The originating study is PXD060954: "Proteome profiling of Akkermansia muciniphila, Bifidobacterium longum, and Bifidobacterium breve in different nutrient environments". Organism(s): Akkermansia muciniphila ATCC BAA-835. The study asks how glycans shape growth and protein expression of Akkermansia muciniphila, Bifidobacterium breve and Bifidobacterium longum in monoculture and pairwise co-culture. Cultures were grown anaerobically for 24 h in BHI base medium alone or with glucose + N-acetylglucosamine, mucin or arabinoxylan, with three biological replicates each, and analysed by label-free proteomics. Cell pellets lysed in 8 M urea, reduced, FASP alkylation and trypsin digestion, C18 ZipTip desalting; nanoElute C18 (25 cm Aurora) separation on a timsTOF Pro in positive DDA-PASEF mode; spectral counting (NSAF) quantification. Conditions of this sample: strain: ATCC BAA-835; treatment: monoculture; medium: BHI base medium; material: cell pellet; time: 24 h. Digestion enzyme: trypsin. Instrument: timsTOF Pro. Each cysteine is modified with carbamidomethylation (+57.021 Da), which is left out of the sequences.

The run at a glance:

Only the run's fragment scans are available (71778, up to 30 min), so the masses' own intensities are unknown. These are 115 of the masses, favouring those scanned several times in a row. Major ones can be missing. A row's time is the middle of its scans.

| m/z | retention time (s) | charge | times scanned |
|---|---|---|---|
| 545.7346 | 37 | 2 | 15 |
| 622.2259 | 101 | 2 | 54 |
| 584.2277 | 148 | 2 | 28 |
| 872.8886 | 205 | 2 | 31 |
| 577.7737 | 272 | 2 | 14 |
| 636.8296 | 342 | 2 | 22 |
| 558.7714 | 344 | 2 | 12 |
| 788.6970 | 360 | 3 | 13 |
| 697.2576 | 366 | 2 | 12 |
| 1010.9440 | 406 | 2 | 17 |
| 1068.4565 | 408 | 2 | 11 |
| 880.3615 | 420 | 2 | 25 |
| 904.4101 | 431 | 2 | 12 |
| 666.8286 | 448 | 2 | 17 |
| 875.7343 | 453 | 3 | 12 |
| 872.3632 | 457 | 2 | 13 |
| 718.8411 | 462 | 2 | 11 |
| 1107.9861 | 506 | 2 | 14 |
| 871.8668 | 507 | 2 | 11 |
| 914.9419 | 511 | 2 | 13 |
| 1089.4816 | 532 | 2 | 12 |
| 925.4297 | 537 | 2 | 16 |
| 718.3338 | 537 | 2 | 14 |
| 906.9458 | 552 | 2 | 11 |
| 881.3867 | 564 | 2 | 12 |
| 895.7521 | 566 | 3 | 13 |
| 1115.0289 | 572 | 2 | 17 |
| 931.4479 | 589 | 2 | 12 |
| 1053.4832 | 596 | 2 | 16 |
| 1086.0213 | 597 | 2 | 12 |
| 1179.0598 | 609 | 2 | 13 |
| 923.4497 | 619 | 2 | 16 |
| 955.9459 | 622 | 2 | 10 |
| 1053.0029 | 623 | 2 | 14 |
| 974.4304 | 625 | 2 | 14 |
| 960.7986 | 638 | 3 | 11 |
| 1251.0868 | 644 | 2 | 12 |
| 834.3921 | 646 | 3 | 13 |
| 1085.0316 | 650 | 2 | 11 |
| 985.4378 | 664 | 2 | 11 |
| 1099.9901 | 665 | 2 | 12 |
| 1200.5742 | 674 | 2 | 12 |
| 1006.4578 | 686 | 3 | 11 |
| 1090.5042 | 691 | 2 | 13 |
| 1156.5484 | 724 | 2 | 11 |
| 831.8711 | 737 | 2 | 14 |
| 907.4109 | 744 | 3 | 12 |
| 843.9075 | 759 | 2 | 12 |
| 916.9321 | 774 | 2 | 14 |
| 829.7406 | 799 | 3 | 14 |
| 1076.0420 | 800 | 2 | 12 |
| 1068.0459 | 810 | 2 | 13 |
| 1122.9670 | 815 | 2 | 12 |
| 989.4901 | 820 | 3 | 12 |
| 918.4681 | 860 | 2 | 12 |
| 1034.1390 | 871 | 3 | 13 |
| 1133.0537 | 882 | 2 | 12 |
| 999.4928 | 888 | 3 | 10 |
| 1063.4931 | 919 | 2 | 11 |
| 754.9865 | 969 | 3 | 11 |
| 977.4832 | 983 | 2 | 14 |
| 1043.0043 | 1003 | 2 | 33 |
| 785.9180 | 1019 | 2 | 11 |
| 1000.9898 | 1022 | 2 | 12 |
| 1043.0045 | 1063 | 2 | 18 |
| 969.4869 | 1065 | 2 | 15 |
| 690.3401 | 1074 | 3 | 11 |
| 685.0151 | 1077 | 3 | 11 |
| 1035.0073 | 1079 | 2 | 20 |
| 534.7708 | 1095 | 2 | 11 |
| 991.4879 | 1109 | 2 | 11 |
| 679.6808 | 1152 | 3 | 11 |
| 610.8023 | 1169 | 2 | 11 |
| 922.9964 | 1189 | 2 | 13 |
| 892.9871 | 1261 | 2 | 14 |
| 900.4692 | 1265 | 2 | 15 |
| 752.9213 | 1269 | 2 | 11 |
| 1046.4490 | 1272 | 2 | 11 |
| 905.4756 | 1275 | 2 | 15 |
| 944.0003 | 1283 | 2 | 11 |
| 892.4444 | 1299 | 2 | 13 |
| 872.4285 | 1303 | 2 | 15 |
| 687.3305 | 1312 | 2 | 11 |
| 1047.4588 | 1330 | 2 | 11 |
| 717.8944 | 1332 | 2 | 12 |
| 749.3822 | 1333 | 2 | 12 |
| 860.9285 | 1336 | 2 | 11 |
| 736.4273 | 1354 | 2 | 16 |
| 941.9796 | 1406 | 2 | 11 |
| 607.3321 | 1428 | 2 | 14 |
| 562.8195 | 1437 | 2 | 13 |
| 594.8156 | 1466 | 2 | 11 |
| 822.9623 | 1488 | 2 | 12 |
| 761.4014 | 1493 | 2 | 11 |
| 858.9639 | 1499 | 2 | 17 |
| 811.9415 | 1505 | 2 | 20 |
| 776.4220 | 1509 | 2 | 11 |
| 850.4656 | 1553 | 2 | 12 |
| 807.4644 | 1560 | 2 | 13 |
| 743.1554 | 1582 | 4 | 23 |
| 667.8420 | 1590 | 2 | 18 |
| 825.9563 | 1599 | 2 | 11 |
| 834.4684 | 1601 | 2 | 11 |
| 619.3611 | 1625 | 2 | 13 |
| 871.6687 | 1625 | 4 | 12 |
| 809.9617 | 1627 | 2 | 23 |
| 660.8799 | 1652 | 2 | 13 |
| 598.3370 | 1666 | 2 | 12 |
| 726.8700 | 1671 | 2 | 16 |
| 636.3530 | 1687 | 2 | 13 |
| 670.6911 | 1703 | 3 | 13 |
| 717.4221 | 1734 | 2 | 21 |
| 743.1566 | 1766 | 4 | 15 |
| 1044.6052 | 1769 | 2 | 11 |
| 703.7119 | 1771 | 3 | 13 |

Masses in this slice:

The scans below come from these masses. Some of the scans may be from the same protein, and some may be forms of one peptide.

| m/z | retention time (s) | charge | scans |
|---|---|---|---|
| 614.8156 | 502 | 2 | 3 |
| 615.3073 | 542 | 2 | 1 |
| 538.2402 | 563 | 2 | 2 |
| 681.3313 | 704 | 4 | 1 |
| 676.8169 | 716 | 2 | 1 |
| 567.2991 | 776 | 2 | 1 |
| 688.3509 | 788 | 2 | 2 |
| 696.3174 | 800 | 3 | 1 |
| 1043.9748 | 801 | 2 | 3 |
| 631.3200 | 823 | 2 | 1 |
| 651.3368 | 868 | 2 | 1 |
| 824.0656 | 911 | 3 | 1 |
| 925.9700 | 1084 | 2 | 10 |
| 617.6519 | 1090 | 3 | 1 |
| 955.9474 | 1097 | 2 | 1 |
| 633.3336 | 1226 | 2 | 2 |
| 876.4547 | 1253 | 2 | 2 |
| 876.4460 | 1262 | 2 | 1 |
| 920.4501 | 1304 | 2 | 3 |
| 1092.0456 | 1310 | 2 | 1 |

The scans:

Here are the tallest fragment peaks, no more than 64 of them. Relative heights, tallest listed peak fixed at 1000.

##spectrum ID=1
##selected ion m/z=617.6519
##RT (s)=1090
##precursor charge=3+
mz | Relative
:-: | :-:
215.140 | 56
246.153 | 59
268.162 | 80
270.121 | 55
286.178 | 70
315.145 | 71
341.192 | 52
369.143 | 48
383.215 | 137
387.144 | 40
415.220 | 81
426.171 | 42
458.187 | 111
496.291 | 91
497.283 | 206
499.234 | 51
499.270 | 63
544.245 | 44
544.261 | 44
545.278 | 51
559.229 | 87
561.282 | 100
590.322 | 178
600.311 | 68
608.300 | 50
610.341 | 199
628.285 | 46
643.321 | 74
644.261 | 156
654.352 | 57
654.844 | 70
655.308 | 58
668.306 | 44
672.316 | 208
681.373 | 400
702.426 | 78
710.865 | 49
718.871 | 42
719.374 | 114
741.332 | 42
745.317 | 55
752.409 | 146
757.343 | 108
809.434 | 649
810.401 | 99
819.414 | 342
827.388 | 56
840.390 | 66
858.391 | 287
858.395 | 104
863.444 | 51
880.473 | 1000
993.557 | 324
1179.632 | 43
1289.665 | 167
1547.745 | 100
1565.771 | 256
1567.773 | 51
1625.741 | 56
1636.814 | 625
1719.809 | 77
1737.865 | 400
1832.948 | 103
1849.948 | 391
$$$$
Peptide call: LTAEEQWLAGAANIHAR - 0.99
Source protein: YD repeat protein (Amuc_2152, B2UPT2)
Ions assigned: 880.473 = y9, 809.434 = y8, 1636.814 = y15, 681.373 = y6, 1737.865 = y16, 993.557 = y10, 1565.771 = y14, 672.316 = b6, 497.283 = y10²⁺, 610.341 = y5, 590.322 = y11²⁺, 752.409 = y7, 383.215 = y3, 458.187 = int. AEEQ, 858.395 = b7, 1547.745 = y14-H2O, 810.401 = y15-NH3²⁺, 496.291 = y4, 415.220 = b4, 268.162 = b3-H2O, 315.145 = int. QW, 286.178 = b3, 840.390 = b7-H2O, 246.153 = y2, 654.352 = y12²⁺, 215.140 = b2, 341.192 = y6²⁺, 863.444 = y9-NH3, 544.261 = b5, 1179.632 = y11, 718.871 = y13²⁺

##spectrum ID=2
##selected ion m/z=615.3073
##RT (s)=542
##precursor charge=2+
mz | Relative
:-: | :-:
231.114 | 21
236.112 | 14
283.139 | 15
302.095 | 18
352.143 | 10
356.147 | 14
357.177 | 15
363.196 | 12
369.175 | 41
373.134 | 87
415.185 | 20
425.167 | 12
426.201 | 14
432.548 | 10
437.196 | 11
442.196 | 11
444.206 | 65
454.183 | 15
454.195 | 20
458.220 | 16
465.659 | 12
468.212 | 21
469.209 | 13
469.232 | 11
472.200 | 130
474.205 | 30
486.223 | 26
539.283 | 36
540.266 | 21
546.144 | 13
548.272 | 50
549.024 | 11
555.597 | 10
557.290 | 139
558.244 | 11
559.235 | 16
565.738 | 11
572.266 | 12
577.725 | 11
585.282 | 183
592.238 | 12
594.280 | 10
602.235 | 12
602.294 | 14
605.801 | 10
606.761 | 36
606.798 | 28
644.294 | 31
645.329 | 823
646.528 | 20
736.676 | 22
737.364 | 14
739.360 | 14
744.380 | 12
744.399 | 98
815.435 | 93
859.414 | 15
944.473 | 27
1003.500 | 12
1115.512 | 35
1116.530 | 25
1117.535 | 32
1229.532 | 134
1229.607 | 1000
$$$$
Peptide call: IN[+0.9840]GEAVPGQSTR - 0.98
Source protein: YD repeat protein (Amuc_2152, B2UPT2)
Ions assigned: 1229.607 = parent, 645.329 = y6, 585.282 = b6, 557.290 = a6, 744.399 = y7, 815.435 = y8, 373.134 = int. N[+0.9840]GEA, 548.272 = y5, 1117.535 = y11 iso1, 606.798 = parent-NH3²⁺, 944.473 = y9, 486.223 = b5, 1116.530 = y11, 468.212 = b5-H2O, 415.185 = b4, 302.095 = int. N[+0.9840]GE, 458.220 = a5, 283.139 = int. PGQ, 357.177 = int. GEAV, 739.360 = b8, 363.196 = y3

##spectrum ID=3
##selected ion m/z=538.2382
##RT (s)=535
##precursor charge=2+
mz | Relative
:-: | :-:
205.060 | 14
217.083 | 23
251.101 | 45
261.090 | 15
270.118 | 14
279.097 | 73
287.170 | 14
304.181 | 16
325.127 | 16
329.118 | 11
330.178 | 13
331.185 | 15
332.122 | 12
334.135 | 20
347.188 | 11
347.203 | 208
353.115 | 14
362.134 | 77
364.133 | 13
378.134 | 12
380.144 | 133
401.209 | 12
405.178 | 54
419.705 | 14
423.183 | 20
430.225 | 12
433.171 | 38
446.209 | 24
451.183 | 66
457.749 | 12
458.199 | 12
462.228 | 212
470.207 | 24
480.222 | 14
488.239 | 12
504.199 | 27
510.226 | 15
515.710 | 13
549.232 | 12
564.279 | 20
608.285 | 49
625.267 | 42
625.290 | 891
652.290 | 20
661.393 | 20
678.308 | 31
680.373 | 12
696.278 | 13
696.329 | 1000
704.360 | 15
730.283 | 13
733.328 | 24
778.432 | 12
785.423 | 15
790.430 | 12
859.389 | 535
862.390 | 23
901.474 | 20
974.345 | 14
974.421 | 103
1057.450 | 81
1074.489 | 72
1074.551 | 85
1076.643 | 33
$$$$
Peptide call: TDYAYDTAR - 0.99
Source protein: YD repeat protein (Amuc_2152, B2UPT2)
Ions assigned: 696.329 = y6, 625.290 = y5, 859.389 = y7, 462.228 = y4, 347.203 = y3, 380.144 = b3, 974.421 = y8, 362.134 = b3-H2O, 279.097 = int. DY, 451.183 = b4, 251.101 = int. DY-CO, 433.171 = b4-H2O, 678.308 = y6-H2O, 217.083 = b2, 423.183 = a4, 330.178 = y3-NH3

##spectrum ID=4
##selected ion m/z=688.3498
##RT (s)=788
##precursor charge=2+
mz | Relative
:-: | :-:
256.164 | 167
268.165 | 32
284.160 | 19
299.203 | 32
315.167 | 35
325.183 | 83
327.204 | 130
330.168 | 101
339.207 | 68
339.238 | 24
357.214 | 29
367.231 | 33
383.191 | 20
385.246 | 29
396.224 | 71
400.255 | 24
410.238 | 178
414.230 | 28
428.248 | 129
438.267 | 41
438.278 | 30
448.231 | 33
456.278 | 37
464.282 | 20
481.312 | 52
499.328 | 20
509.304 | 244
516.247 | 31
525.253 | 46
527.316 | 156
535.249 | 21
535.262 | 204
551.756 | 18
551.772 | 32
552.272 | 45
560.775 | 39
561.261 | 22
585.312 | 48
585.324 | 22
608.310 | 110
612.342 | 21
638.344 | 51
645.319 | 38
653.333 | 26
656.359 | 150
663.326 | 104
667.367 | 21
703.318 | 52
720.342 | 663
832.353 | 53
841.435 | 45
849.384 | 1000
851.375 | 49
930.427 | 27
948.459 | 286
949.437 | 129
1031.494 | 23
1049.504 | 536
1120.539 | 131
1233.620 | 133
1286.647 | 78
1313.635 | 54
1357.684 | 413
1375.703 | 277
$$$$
Peptide call: AALATVEGQSCLR - 0.99
Source protein: YD repeat protein (Amuc_2152, B2UPT2)
Ions assigned: 849.384 = y7, 720.342 = y6, 1049.504 = y9, 948.459 = y8, 509.304 = b6-H2O, 535.262 = y4, 410.238 = b5-H2O, 256.164 = b3, 527.316 = b6, 656.359 = b7, 1233.620 = y11, 1120.539 = y10, 327.204 = b4, 428.248 = b5, 608.310 = y11-H2O²⁺, 663.326 = y5, 1286.647 = y12-H2O, 832.353 = y7-NH3, 703.318 = y6-NH3, 638.344 = b7-H2O, 525.253 = y9²⁺, 841.435 = b9, 560.775 = y10²⁺, 448.231 = y3, 551.772 = y10-H2O²⁺, 516.247 = y9-H2O²⁺, 385.246 = int. LATV, 357.214 = int. ALAT, 400.255 = a5, 1031.494 = y9-H2O

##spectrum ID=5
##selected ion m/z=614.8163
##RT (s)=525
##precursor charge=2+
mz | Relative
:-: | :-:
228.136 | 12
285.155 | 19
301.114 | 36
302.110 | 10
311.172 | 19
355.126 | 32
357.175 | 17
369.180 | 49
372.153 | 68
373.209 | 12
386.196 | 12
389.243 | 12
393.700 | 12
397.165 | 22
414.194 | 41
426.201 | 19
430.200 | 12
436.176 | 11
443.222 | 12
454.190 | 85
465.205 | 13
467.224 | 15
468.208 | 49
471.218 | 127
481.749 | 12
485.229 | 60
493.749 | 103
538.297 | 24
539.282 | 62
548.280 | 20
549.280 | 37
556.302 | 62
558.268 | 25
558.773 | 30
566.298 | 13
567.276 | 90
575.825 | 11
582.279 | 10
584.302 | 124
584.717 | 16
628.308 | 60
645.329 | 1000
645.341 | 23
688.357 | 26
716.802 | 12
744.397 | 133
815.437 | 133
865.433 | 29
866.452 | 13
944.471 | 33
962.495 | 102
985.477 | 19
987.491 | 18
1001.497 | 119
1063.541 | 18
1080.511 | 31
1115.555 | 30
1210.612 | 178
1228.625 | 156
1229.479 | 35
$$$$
Compared with scan 2, the neutral mass is about 0.98 Da lighter. The peaks in common include scan 2's y5, y6, y7, y8 and y9. Moved by the same mass: scan 2's b4 to 414.194, b5 to 485.229, b6 to 584.302, y11 to 1115.555.
Peptide call: INGEAVPGQSTR - 0.99
Source protein: YD repeat protein (Amuc_2152, B2UPT2)
Ions assigned: 645.329 = y6, 1228.625 = parent, 815.437 = y8, 744.397 = y7, 471.218 = int. PGQST, 584.302 = b6, 1001.497 = y10, 567.276 = b6-NH3, 372.153 = int. NGEA, 628.308 = y6-NH3, 485.229 = b5, 468.208 = b5-NH3, 414.194 = b4, 549.280 = y11-H2O²⁺, 301.114 = int. NGE, 944.471 = y9, 558.773 = y11²⁺ iso1, 1115.555 = y11, 558.268 = y11²⁺, 397.165 = b4-NH3, 548.280 = y5, 285.155 = b3, 357.175 = int. GEAV, 467.224 = b5-H2O, 566.298 = b6-H2O, 866.452 = b9, 228.136 = b2

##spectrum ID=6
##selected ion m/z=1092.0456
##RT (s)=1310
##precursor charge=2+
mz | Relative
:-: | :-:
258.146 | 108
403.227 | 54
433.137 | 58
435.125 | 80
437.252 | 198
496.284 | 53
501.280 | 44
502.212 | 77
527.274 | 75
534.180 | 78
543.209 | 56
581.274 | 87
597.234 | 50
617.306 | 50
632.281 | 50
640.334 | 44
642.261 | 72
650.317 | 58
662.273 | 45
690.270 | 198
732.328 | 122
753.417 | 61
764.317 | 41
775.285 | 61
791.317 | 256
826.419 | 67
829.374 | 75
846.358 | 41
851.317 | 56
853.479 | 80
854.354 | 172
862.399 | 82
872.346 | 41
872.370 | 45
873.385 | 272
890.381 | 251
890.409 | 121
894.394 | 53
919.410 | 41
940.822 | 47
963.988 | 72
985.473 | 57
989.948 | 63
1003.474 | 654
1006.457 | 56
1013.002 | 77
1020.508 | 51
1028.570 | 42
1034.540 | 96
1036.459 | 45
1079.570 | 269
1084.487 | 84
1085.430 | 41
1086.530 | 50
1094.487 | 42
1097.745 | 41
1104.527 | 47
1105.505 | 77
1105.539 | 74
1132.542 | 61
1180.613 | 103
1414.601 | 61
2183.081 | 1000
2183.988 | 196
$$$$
Peptide call: SAVMDGETVITPETITTYVR - 0.90
Source protein: YD repeat protein (Amuc_2152, B2UPT2)
Ions assigned: 2183.081 = parent, 1003.474 = b10, 1079.570 = y9, 791.317 = b8, 890.381 = b9, 437.252 = y3, 690.270 = b7, 258.146 = b3, 1180.613 = y10, 862.399 = a9, 853.479 = y7, 1013.002 = y18²⁺, 433.137 = int. MDGE, 985.473 = b10-H2O, 1086.530 = b11-H2O, 1104.527 = b11, 872.370 = b9-H2O

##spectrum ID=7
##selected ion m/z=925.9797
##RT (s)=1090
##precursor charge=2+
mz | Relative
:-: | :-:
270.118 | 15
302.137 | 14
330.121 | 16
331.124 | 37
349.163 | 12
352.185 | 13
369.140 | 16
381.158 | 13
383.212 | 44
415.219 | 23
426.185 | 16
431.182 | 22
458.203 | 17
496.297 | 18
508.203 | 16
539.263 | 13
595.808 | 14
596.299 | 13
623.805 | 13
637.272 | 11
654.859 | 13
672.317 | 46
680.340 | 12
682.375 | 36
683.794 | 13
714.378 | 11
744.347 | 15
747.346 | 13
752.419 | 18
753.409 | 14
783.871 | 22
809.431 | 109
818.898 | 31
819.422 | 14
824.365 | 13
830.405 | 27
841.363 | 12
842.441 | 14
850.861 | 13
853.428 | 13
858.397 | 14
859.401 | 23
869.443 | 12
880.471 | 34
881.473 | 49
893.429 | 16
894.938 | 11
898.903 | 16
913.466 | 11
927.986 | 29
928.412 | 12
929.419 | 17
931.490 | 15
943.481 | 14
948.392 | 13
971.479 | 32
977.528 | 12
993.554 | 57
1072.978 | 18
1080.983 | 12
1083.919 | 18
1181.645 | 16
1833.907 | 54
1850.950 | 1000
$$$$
The same neutral mass as scan 1, in a different charge state and at about the same time. Shared peaks include scan 1's b6, b7, y3, y4, y7, y8, y9 and y10.
Peptide call: LTAEEQWLAGAANIHAR - 0.99
Source protein: YD repeat protein (Amuc_2152, B2UPT2)
Ions assigned: 1850.950 = parent, 809.431 = y8, 993.554 = y10, 672.317 = b6, 383.212 = y3, 880.471 = y9, 971.479 = b8, 818.898 = y15²⁺, 830.405 = b16-NH3²⁺, 415.219 = b4, 752.419 = y7, 496.297 = y4, 858.397 = b7, 943.481 = a8, 869.443 = y16²⁺, 841.363 = b7-NH3

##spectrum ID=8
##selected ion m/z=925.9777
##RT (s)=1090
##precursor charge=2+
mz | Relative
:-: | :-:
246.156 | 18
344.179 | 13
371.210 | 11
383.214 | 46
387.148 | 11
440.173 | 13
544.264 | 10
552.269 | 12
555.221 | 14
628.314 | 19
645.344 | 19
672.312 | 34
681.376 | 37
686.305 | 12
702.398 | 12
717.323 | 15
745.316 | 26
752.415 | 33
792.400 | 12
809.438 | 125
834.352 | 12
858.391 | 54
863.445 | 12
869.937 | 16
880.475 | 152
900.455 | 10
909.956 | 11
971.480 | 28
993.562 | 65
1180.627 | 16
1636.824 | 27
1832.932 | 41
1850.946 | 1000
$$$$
Same precursor as scan 7 and at about the same time. Shared peaks include scan 7's b6, b7, b8, y3, y7, y8, y9 and y10.
Peptide call: LTAEEQWLAGAANIHAR - 0.99
Source protein: YD repeat protein (Amuc_2152, B2UPT2)
Ions assigned: 1850.946 = parent, 880.475 = y9, 809.438 = y8, 993.562 = y10, 858.391 = b7, 383.214 = y3, 681.376 = y6, 672.312 = b6, 752.415 = y7, 971.480 = b8, 1636.824 = y15, 246.156 = y2, 792.400 = y8-NH3, 863.445 = y9-NH3, 371.210 = int. WLA, 387.148 = int. EEQ, 544.264 = b5

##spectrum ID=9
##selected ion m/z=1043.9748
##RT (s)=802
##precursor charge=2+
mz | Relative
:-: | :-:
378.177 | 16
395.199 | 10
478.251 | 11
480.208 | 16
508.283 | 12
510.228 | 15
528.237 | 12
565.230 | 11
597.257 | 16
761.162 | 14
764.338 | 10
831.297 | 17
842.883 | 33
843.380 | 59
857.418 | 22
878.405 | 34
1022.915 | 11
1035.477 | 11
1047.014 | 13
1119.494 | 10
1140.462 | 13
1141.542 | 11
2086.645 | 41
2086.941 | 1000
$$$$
Peptide call: TETAPGGSQTHYAYDLYGR - 0.90
Source protein: YD repeat protein (Amuc_2152, B2UPT2)
Ions assigned: 2086.941 = parent, 843.380 = y15²⁺ iso1, 878.405 = y16²⁺, 842.883 = y15²⁺, 857.418 = y7, 378.177 = y3-NH3, 508.283 = y4, 1035.477 = parent-NH3²⁺, 395.199 = y3

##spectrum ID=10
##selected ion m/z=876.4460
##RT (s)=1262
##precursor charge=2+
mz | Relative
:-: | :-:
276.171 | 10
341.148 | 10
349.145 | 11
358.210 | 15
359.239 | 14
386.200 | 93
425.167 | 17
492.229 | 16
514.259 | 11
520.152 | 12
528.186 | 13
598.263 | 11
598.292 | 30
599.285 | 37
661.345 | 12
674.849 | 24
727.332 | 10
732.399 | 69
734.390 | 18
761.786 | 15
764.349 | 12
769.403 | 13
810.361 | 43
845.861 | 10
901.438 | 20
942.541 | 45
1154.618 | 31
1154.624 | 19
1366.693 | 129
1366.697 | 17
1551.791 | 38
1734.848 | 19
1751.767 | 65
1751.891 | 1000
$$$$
Peptide call: LSGQPDPDPLPFEAIR - 0.90
Source protein: a variant or close relative of YD repeat protein (Amuc_2152, B2UPT2)
Ions assigned: 1751.891 = parent, 386.200 = b4, 732.399 = y6, 942.541 = y8, 810.361 = b8, 1551.791 = y14, 1154.618 = y10, 674.849 = y12-H2O²⁺, 425.167 = int. PDPD, 1366.697 = y12, 358.210 = a4, 359.239 = y3

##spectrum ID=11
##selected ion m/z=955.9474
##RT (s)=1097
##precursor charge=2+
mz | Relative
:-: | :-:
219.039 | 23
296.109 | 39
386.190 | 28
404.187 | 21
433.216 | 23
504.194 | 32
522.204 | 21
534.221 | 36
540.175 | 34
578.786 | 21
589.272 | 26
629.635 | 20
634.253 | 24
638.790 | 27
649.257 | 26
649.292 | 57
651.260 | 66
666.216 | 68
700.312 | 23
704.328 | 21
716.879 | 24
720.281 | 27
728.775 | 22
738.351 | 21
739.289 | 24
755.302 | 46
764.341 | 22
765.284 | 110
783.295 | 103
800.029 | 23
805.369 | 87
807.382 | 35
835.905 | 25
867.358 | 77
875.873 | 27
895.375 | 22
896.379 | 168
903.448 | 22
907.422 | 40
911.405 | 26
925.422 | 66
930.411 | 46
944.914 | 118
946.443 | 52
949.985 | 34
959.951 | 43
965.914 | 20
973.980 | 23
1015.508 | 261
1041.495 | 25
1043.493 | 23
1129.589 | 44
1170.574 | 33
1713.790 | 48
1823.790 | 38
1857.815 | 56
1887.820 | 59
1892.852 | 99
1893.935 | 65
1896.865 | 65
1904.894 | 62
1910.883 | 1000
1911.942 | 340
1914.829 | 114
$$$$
Peptide call: CYTDGSVLPIGVDTSGGGR - 0.90
Source protein: YD repeat protein (Amuc_2152, B2UPT2)
Ions assigned: 1910.883 = parent, 1015.508 = y11, 896.379 = b8, 765.284 = b7-H2O, 783.295 = b7, 805.369 = y9, 666.216 = b6-H2O, 649.292 = y7, 755.302 = a7, 296.109 = a2, 540.175 = b4, 433.216 = y5

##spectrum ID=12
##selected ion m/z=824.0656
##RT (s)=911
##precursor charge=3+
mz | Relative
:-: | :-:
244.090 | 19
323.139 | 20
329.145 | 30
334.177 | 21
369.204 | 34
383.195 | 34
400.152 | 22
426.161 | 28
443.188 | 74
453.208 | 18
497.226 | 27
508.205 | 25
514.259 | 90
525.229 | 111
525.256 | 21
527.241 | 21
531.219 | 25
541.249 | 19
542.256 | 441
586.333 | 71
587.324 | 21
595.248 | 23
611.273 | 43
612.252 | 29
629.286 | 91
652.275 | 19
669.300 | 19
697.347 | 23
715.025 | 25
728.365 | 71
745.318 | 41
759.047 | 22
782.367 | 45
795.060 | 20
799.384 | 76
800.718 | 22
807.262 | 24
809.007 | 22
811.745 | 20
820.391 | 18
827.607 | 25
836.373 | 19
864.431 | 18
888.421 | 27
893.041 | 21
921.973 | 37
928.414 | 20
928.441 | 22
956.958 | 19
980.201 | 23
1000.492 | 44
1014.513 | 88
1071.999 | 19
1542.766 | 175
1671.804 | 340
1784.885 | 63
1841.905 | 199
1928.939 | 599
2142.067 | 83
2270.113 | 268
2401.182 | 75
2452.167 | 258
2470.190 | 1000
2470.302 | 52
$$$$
Peptide call: AEQNVSGLESPSSLAYNHPLNSR - 0.99
Source protein: YD repeat protein (Amuc_2152, B2UPT2)
Ions assigned: 2470.190 = parent, 1928.939 = y18, 542.256 = b5, 1671.804 = y15, 2270.113 = y21, 1841.905 = y17, 1542.766 = y14, 525.229 = b5-NH3, 629.286 = b6, 514.259 = a5, 1014.513 = y19²⁺, 2142.067 = y20, 799.384 = b8, 443.188 = b4, 728.365 = y13²⁺, 586.333 = y5, 1784.885 = y16, 782.367 = b8-NH3, 1000.492 = y8, 611.273 = b6-H2O, 329.145 = b3, 612.252 = b6-NH3, 426.161 = b4-NH3, 928.441 = b9

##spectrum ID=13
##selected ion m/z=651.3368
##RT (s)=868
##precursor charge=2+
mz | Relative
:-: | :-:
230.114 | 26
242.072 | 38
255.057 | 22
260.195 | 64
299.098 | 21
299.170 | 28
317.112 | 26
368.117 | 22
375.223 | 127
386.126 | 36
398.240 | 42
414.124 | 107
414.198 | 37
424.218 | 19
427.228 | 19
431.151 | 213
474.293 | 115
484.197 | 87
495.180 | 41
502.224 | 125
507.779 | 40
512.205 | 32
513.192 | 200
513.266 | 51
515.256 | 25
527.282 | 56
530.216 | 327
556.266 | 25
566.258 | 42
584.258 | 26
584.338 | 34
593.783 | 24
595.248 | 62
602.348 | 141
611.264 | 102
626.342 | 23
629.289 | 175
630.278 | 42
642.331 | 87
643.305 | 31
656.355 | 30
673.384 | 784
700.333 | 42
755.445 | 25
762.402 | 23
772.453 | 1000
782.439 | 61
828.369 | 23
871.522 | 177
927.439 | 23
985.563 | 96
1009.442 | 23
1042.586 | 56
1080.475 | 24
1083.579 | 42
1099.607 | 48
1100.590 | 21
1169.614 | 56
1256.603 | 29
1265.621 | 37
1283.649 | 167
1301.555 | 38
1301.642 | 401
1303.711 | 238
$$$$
Peptide call: DSGGNVVAQVDLK - 0.99
Source protein: YD repeat protein (Amuc_2152, B2UPT2)
Ions assigned: 772.453 = y7, 673.384 = y6, 530.216 = b6, 431.151 = b5, 513.192 = b6-NH3, 871.522 = y8, 629.289 = b7, 602.348 = y5, 375.223 = y3, 502.224 = a6, 474.293 = y4, 414.124 = b5-NH3, 985.563 = y9, 642.331 = parent-H2O²⁺, 260.195 = y2, 1042.586 = y10, 1169.614 = y12-NH3, 1099.607 = y11, 398.240 = int. VVAQ, 700.333 = b8, 242.072 = b3-H2O, 414.198 = int. AQVD, 584.338 = y5-H2O, 512.205 = b6-H2O, 656.355 = y6-NH3, 299.170 = int. VAQ, 317.112 = b4, 927.439 = b10, 299.098 = b4-H2O

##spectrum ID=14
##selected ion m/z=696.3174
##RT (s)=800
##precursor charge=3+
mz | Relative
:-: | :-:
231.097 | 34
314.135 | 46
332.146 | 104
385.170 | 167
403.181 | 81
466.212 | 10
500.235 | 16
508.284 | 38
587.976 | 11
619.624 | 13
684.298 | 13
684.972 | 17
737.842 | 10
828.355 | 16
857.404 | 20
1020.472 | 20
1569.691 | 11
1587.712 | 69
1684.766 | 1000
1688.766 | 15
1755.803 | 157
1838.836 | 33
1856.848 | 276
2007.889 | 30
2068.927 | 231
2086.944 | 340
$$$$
Peptide call: TETAPGGSQTHYAYDLYGR - 0.90
Source protein: YD repeat protein (Amuc_2152, B2UPT2)
Ions assigned: 1684.766 = y15, 2086.944 = parent, 1856.848 = y17, 385.170 = b4-H2O, 1755.803 = y16, 332.146 = b3, 403.181 = b4, 1587.712 = y14, 314.135 = b3-H2O, 508.284 = y4, 231.097 = b2, 1838.836 = y17-H2O, 857.404 = y7, 1020.472 = y8, 500.235 = b5, 619.624 = y17³⁺, 1569.691 = y14-H2O

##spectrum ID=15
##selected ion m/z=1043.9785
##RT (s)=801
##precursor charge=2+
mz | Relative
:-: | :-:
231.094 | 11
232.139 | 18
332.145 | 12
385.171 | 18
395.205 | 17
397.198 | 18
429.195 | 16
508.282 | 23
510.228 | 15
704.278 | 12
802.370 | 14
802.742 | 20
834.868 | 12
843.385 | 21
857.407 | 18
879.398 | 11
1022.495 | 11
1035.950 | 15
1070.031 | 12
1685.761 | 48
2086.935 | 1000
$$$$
The same precursor as scan 9 and at about the same time. The peaks in common include that scan's y3, y4 and y7.
Peptide call: TETAPGGSQTHYAYDLYGR - 0.90
Source protein: YD repeat protein (Amuc_2152, B2UPT2)
Ions assigned: 2086.935 = parent, 508.282 = y4, 232.139 = y2, 857.407 = y7, 385.171 = b4-H2O, 395.205 = y3, 332.145 = b3, 231.094 = b2

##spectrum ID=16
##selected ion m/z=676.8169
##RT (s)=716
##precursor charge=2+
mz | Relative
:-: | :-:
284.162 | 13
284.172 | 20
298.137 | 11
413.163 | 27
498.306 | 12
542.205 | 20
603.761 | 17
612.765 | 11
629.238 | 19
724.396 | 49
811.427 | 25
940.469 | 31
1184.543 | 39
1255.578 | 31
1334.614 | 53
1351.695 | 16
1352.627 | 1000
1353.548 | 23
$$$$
Peptide call: ENPQTAGEQGGHK - 0.40
Source protein: YD repeat protein (Amuc_2152, B2UPT2), if the peptide is right
Ions assigned: 1352.627 = parent, 284.172 = y2, 603.761 = b12²⁺

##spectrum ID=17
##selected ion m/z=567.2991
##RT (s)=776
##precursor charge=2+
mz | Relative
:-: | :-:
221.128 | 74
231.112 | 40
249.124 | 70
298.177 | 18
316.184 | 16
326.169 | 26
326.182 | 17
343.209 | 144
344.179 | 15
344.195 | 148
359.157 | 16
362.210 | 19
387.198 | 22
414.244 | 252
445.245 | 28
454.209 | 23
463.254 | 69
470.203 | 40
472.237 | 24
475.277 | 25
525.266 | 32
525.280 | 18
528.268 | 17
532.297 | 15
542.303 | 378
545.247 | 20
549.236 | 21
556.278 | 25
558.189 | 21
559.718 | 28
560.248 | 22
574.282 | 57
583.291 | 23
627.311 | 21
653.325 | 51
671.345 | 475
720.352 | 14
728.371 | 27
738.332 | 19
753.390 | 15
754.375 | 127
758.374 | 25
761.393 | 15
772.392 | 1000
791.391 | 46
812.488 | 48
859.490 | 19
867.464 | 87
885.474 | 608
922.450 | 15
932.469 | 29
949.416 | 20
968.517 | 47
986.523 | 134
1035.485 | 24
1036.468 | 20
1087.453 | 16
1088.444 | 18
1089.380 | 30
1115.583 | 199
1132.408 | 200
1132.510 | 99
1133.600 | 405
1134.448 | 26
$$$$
Peptide call: FTITEQAPAR - 0.99
Source protein: YD repeat protein (Amuc_2152, B2UPT2)
Ions assigned: 772.392 = y7, 885.474 = y8, 671.345 = y6, 542.303 = y5, 414.244 = y4, 344.195 = b3-H2O, 343.209 = y3, 986.523 = y9, 754.375 = y7-H2O, 867.464 = y8-H2O, 221.128 = a2, 249.124 = b2, 463.254 = b4, 574.282 = b5-H2O, 968.517 = y9-H2O, 791.391 = b7, 231.112 = b2-H2O, 445.245 = b4-H2O, 326.169 = int. ITE-H2O, 472.237 = int. ITEQ, 362.210 = b3, 298.177 = int. TIT-H2O, 525.280 = y5-NH3, 326.182 = y3-NH3, 316.184 = int. TIT, 359.157 = int. TEQ, 344.179 = int. ITE, 720.352 = b6

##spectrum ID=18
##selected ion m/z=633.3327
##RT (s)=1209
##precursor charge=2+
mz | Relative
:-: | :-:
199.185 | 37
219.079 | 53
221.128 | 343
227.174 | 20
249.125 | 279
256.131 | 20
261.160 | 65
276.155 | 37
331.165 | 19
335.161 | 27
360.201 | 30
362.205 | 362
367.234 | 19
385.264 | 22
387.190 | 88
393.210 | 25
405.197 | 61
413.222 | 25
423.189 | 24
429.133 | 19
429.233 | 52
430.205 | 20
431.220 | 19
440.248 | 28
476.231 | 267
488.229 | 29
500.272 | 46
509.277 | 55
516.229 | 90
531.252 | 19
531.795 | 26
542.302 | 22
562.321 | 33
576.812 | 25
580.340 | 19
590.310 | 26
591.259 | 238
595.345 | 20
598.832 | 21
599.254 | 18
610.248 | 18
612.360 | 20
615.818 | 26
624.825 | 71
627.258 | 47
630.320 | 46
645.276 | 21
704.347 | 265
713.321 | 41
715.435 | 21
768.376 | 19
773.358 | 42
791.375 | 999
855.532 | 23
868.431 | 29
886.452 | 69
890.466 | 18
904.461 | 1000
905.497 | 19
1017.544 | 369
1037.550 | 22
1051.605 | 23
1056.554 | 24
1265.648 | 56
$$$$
Peptide call: TFILSLDAEEK - 0.99
Source protein: YD repeat protein (Amuc_2152, B2UPT2)
Ions assigned: 904.461 = y8, 791.375 = y7, 1017.544 = y9, 362.205 = b3, 221.128 = a2, 249.125 = b2, 476.231 = y4, 704.347 = y6, 591.259 = y5, 387.190 = y3-H2O, 624.825 = parent-NH3²⁺, 886.452 = y8-H2O, 261.160 = int. FI, 405.197 = y3, 509.277 = y9²⁺, 429.233 = int. LSLD, 500.272 = y9-H2O²⁺, 773.358 = y7-H2O, 276.155 = y2, 562.321 = b5, 227.174 = int. IL

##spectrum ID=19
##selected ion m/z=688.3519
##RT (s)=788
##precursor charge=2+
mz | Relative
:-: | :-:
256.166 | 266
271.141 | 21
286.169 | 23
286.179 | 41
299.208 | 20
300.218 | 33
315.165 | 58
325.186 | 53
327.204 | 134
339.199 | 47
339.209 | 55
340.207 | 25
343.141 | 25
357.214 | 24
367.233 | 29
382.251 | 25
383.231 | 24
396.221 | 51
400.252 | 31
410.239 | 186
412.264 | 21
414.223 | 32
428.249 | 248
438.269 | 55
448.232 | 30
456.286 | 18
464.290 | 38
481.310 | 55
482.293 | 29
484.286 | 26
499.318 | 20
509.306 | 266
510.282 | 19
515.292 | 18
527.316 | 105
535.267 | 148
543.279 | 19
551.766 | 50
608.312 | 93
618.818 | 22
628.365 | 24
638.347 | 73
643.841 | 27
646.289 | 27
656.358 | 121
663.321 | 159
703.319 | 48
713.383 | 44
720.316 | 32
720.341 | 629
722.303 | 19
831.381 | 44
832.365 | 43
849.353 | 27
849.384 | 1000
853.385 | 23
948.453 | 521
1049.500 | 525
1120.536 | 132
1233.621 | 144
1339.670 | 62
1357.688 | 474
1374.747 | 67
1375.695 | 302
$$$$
The same precursor as scan 4 and at about the same time. Shared peaks include scan 4's y4, y5, y6, y7, y8, y9, y10 and y11.
Peptide call: AALATVEGQSCLR - 0.99
Source protein: YD repeat protein (Amuc_2152, B2UPT2)
Ions assigned: 849.384 = y7, 720.341 = y6, 1049.500 = y9, 948.453 = y8, 1375.695 = parent, 256.166 = b3, 509.306 = b6-H2O, 428.249 = b5, 410.239 = b5-H2O, 663.321 = y5, 535.267 = y4, 1233.621 = y11, 327.204 = b4, 1120.536 = y10, 656.358 = b7, 527.316 = b6, 608.312 = y11-H2O²⁺, 638.347 = b7-H2O, 551.766 = y10-H2O²⁺, 703.319 = y6-NH3, 831.381 = y7-H2O, 713.383 = b8, 832.365 = y7-NH3, 400.252 = a5, 448.232 = y3, 646.289 = y5-NH3, 357.214 = int. ALAT, 628.365 = a7, 299.208 = a4

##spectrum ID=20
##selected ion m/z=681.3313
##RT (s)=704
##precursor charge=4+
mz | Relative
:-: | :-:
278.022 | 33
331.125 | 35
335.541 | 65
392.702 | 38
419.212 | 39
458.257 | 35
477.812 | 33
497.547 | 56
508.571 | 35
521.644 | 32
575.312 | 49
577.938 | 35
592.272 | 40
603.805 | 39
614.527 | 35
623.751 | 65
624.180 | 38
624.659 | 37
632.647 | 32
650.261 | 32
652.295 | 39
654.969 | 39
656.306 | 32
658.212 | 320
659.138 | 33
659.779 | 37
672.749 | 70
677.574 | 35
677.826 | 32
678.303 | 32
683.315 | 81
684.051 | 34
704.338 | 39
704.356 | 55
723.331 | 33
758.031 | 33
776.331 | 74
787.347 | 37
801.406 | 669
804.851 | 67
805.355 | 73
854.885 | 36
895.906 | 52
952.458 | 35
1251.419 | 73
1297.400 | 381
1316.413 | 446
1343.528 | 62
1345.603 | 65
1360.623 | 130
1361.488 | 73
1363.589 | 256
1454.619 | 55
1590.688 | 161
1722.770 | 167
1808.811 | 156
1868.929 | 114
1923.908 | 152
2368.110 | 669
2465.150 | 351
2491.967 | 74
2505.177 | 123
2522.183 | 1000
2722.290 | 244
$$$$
Peptide call: TVGPPSTSADGHSAHGTFTIPEGEGGKK - 0.90
Source protein: YD repeat protein (Amuc_2152, B2UPT2)
Ions assigned: 2522.183 = y26, 2368.110 = y24, 801.406 = y8, 2465.150 = y25, 2722.290 = parent, 1808.811 = b19, 704.356 = y7, 895.906 = b19-H2O²⁺, 575.312 = y6, 331.125 = int. SADG

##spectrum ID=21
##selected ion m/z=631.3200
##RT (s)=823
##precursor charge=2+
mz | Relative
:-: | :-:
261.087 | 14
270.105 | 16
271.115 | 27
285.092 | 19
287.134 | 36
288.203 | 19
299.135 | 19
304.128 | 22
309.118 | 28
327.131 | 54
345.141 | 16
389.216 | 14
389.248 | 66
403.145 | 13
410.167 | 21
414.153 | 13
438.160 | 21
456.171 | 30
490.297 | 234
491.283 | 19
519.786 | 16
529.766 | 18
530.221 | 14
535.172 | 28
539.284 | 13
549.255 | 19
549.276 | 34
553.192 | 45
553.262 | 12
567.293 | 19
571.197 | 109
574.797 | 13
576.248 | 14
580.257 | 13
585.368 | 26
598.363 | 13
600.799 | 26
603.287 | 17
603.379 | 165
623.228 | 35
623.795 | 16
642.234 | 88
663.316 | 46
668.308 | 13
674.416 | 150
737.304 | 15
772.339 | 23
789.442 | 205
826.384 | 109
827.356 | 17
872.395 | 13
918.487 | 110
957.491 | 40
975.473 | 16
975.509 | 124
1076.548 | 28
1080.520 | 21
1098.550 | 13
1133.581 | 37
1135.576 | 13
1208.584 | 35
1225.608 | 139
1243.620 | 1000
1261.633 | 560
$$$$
Peptide call: QGTGEDALTTLR - 0.99
Source protein: YD repeat protein (Amuc_2152, B2UPT2)
Ions assigned: 1261.633 = parent, 490.297 = y4, 789.442 = y7, 603.379 = y5, 674.416 = y6, 975.509 = y9, 918.487 = y8, 571.197 = b6-NH3, 642.234 = b7-NH3, 389.248 = y3, 327.131 = b4-NH3, 957.491 = y9-H2O, 1133.581 = y11, 287.134 = b3, 456.171 = b5-NH3, 1076.548 = y10, 585.368 = y5-H2O, 772.339 = b8, 567.293 = y11²⁺, 288.203 = y2, 345.141 = int. GTGE, 270.105 = b3-NH3, 403.145 = int. TGED

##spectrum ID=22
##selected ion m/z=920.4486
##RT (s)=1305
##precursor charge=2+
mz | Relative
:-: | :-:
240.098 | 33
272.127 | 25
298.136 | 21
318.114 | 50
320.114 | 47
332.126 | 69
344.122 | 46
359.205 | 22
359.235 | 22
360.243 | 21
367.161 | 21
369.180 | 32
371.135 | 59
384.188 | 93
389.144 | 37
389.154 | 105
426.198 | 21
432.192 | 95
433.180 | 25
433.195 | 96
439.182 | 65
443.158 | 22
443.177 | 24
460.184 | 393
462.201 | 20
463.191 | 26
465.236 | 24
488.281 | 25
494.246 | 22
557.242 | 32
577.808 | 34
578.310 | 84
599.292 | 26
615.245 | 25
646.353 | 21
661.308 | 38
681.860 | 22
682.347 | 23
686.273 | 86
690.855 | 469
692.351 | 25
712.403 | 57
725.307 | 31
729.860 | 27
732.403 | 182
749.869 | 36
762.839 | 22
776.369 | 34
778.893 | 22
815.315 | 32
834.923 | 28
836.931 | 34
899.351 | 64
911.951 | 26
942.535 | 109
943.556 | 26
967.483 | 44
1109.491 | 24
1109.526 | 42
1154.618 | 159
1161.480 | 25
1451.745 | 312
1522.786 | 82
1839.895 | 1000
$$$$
Peptide call: GMEAAPEPDPLPFEAIR - 0.99
Source protein: YD repeat protein (Amuc_2152, B2UPT2)
Ions assigned: 1839.895 = parent, 690.855 = y12²⁺, 460.184 = b5, 1451.745 = y13, 732.403 = y6, 1154.618 = y10, 942.535 = y8, 432.192 = a5, 686.273 = b7, 1522.786 = y14, 332.126 = int. MEA, 439.182 = int. PEPD, 371.135 = b4-H2O, 318.114 = b3, 389.144 = b4, 577.808 = y10²⁺, 557.242 = b6, 911.951 = parent-NH3²⁺, 488.281 = y4, 682.347 = y12-NH3²⁺, 359.235 = y3, 681.860 = y12-H2O²⁺, 298.136 = int. APE

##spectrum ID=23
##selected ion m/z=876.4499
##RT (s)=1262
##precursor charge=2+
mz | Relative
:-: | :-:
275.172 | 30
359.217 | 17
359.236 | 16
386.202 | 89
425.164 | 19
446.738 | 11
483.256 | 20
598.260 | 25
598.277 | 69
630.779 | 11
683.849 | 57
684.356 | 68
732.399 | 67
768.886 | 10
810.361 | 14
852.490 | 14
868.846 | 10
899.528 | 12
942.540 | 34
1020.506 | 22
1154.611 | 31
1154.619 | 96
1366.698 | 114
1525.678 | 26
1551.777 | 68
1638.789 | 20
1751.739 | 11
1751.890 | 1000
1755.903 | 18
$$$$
The same precursor as scan 10 and at about the same time. Shared peaks include that scan's b4, b8, y3, y6, y8, y10, y12 and y14.
Peptide call: LSGQPDPDPLPFEAIR - 0.99
Source protein: a variant or close relative of YD repeat protein (Amuc_2152, B2UPT2)
Ions assigned: 1751.890 = parent, 1366.698 = y12, 1154.619 = y10, 386.202 = b4, 598.277 = b6, 1551.777 = y14, 684.356 = y12²⁺ iso1, 732.399 = y6, 683.849 = y12²⁺, 942.540 = y8, 1020.506 = b10, 1638.789 = y15, 483.256 = b5, 425.164 = int. PDPD, 359.236 = y3, 810.361 = b8

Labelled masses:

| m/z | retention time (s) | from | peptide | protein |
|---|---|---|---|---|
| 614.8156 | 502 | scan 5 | INGEAVPGQSTR | YD repeat protein (B2UPT2) |
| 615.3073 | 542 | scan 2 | IN[+0.9840]GEAVPGQSTR | YD repeat protein (B2UPT2) |
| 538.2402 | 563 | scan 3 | TDYAYDTAR | YD repeat protein (B2UPT2) |
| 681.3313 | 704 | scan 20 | TVGPPSTSADGHSAHGTFTIPEGEGGKK | YD repeat protein (B2UPT2) |
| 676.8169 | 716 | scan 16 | ENPQTAGEQGGHK (only a guess) | YD repeat protein (B2UPT2), if the peptide is right |
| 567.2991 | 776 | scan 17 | FTITEQAPAR | YD repeat protein (B2UPT2) |
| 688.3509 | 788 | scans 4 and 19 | AALATVEGQSCLR | YD repeat protein (B2UPT2) |
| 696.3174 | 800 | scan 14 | TETAPGGSQTHYAYDLYGR | YD repeat protein (B2UPT2) |
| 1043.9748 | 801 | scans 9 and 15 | TETAPGGSQTHYAYDLYGR | YD repeat protein (B2UPT2) |
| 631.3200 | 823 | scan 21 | QGTGEDALTTLR | YD repeat protein (B2UPT2) |
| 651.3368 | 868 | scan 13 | DSGGNVVAQVDLK | YD repeat protein (B2UPT2) |
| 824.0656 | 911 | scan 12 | AEQNVSGLESPSSLAYNHPLNSR | YD repeat protein (B2UPT2) |
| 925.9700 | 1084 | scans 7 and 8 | LTAEEQWLAGAANIHAR | YD repeat protein (B2UPT2) |
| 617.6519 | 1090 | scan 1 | LTAEEQWLAGAANIHAR | YD repeat protein (B2UPT2) |
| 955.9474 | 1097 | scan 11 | CYTDGSVLPIGVDTSGGGR | YD repeat protein (B2UPT2) |
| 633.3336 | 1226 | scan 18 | TFILSLDAEEK | YD repeat protein (B2UPT2) |
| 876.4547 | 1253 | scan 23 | LSGQPDPDPLPFEAIR | a variant or close relative of YD repeat protein (B2UPT2) |
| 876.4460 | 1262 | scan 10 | LSGQPDPDPLPFEAIR | a variant or close relative of YD repeat protein (B2UPT2) |
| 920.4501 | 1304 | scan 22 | GMEAAPEPDPLPFEAIR | YD repeat protein (B2UPT2) |
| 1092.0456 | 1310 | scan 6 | SAVMDGETVITPETITTYVR | YD repeat protein (B2UPT2) |

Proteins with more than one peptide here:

- Scans 1, 2, 3, 4, 5, 6, 7, 8, 9, 10, 11, 12, 13, 14, 15, 17, 18, 19, 20, 21, 22 and 23: 15 peptides of YD repeat protein (Amuc_2152, B2UPT2) or of its close relatives. Scan 16 may belong here too.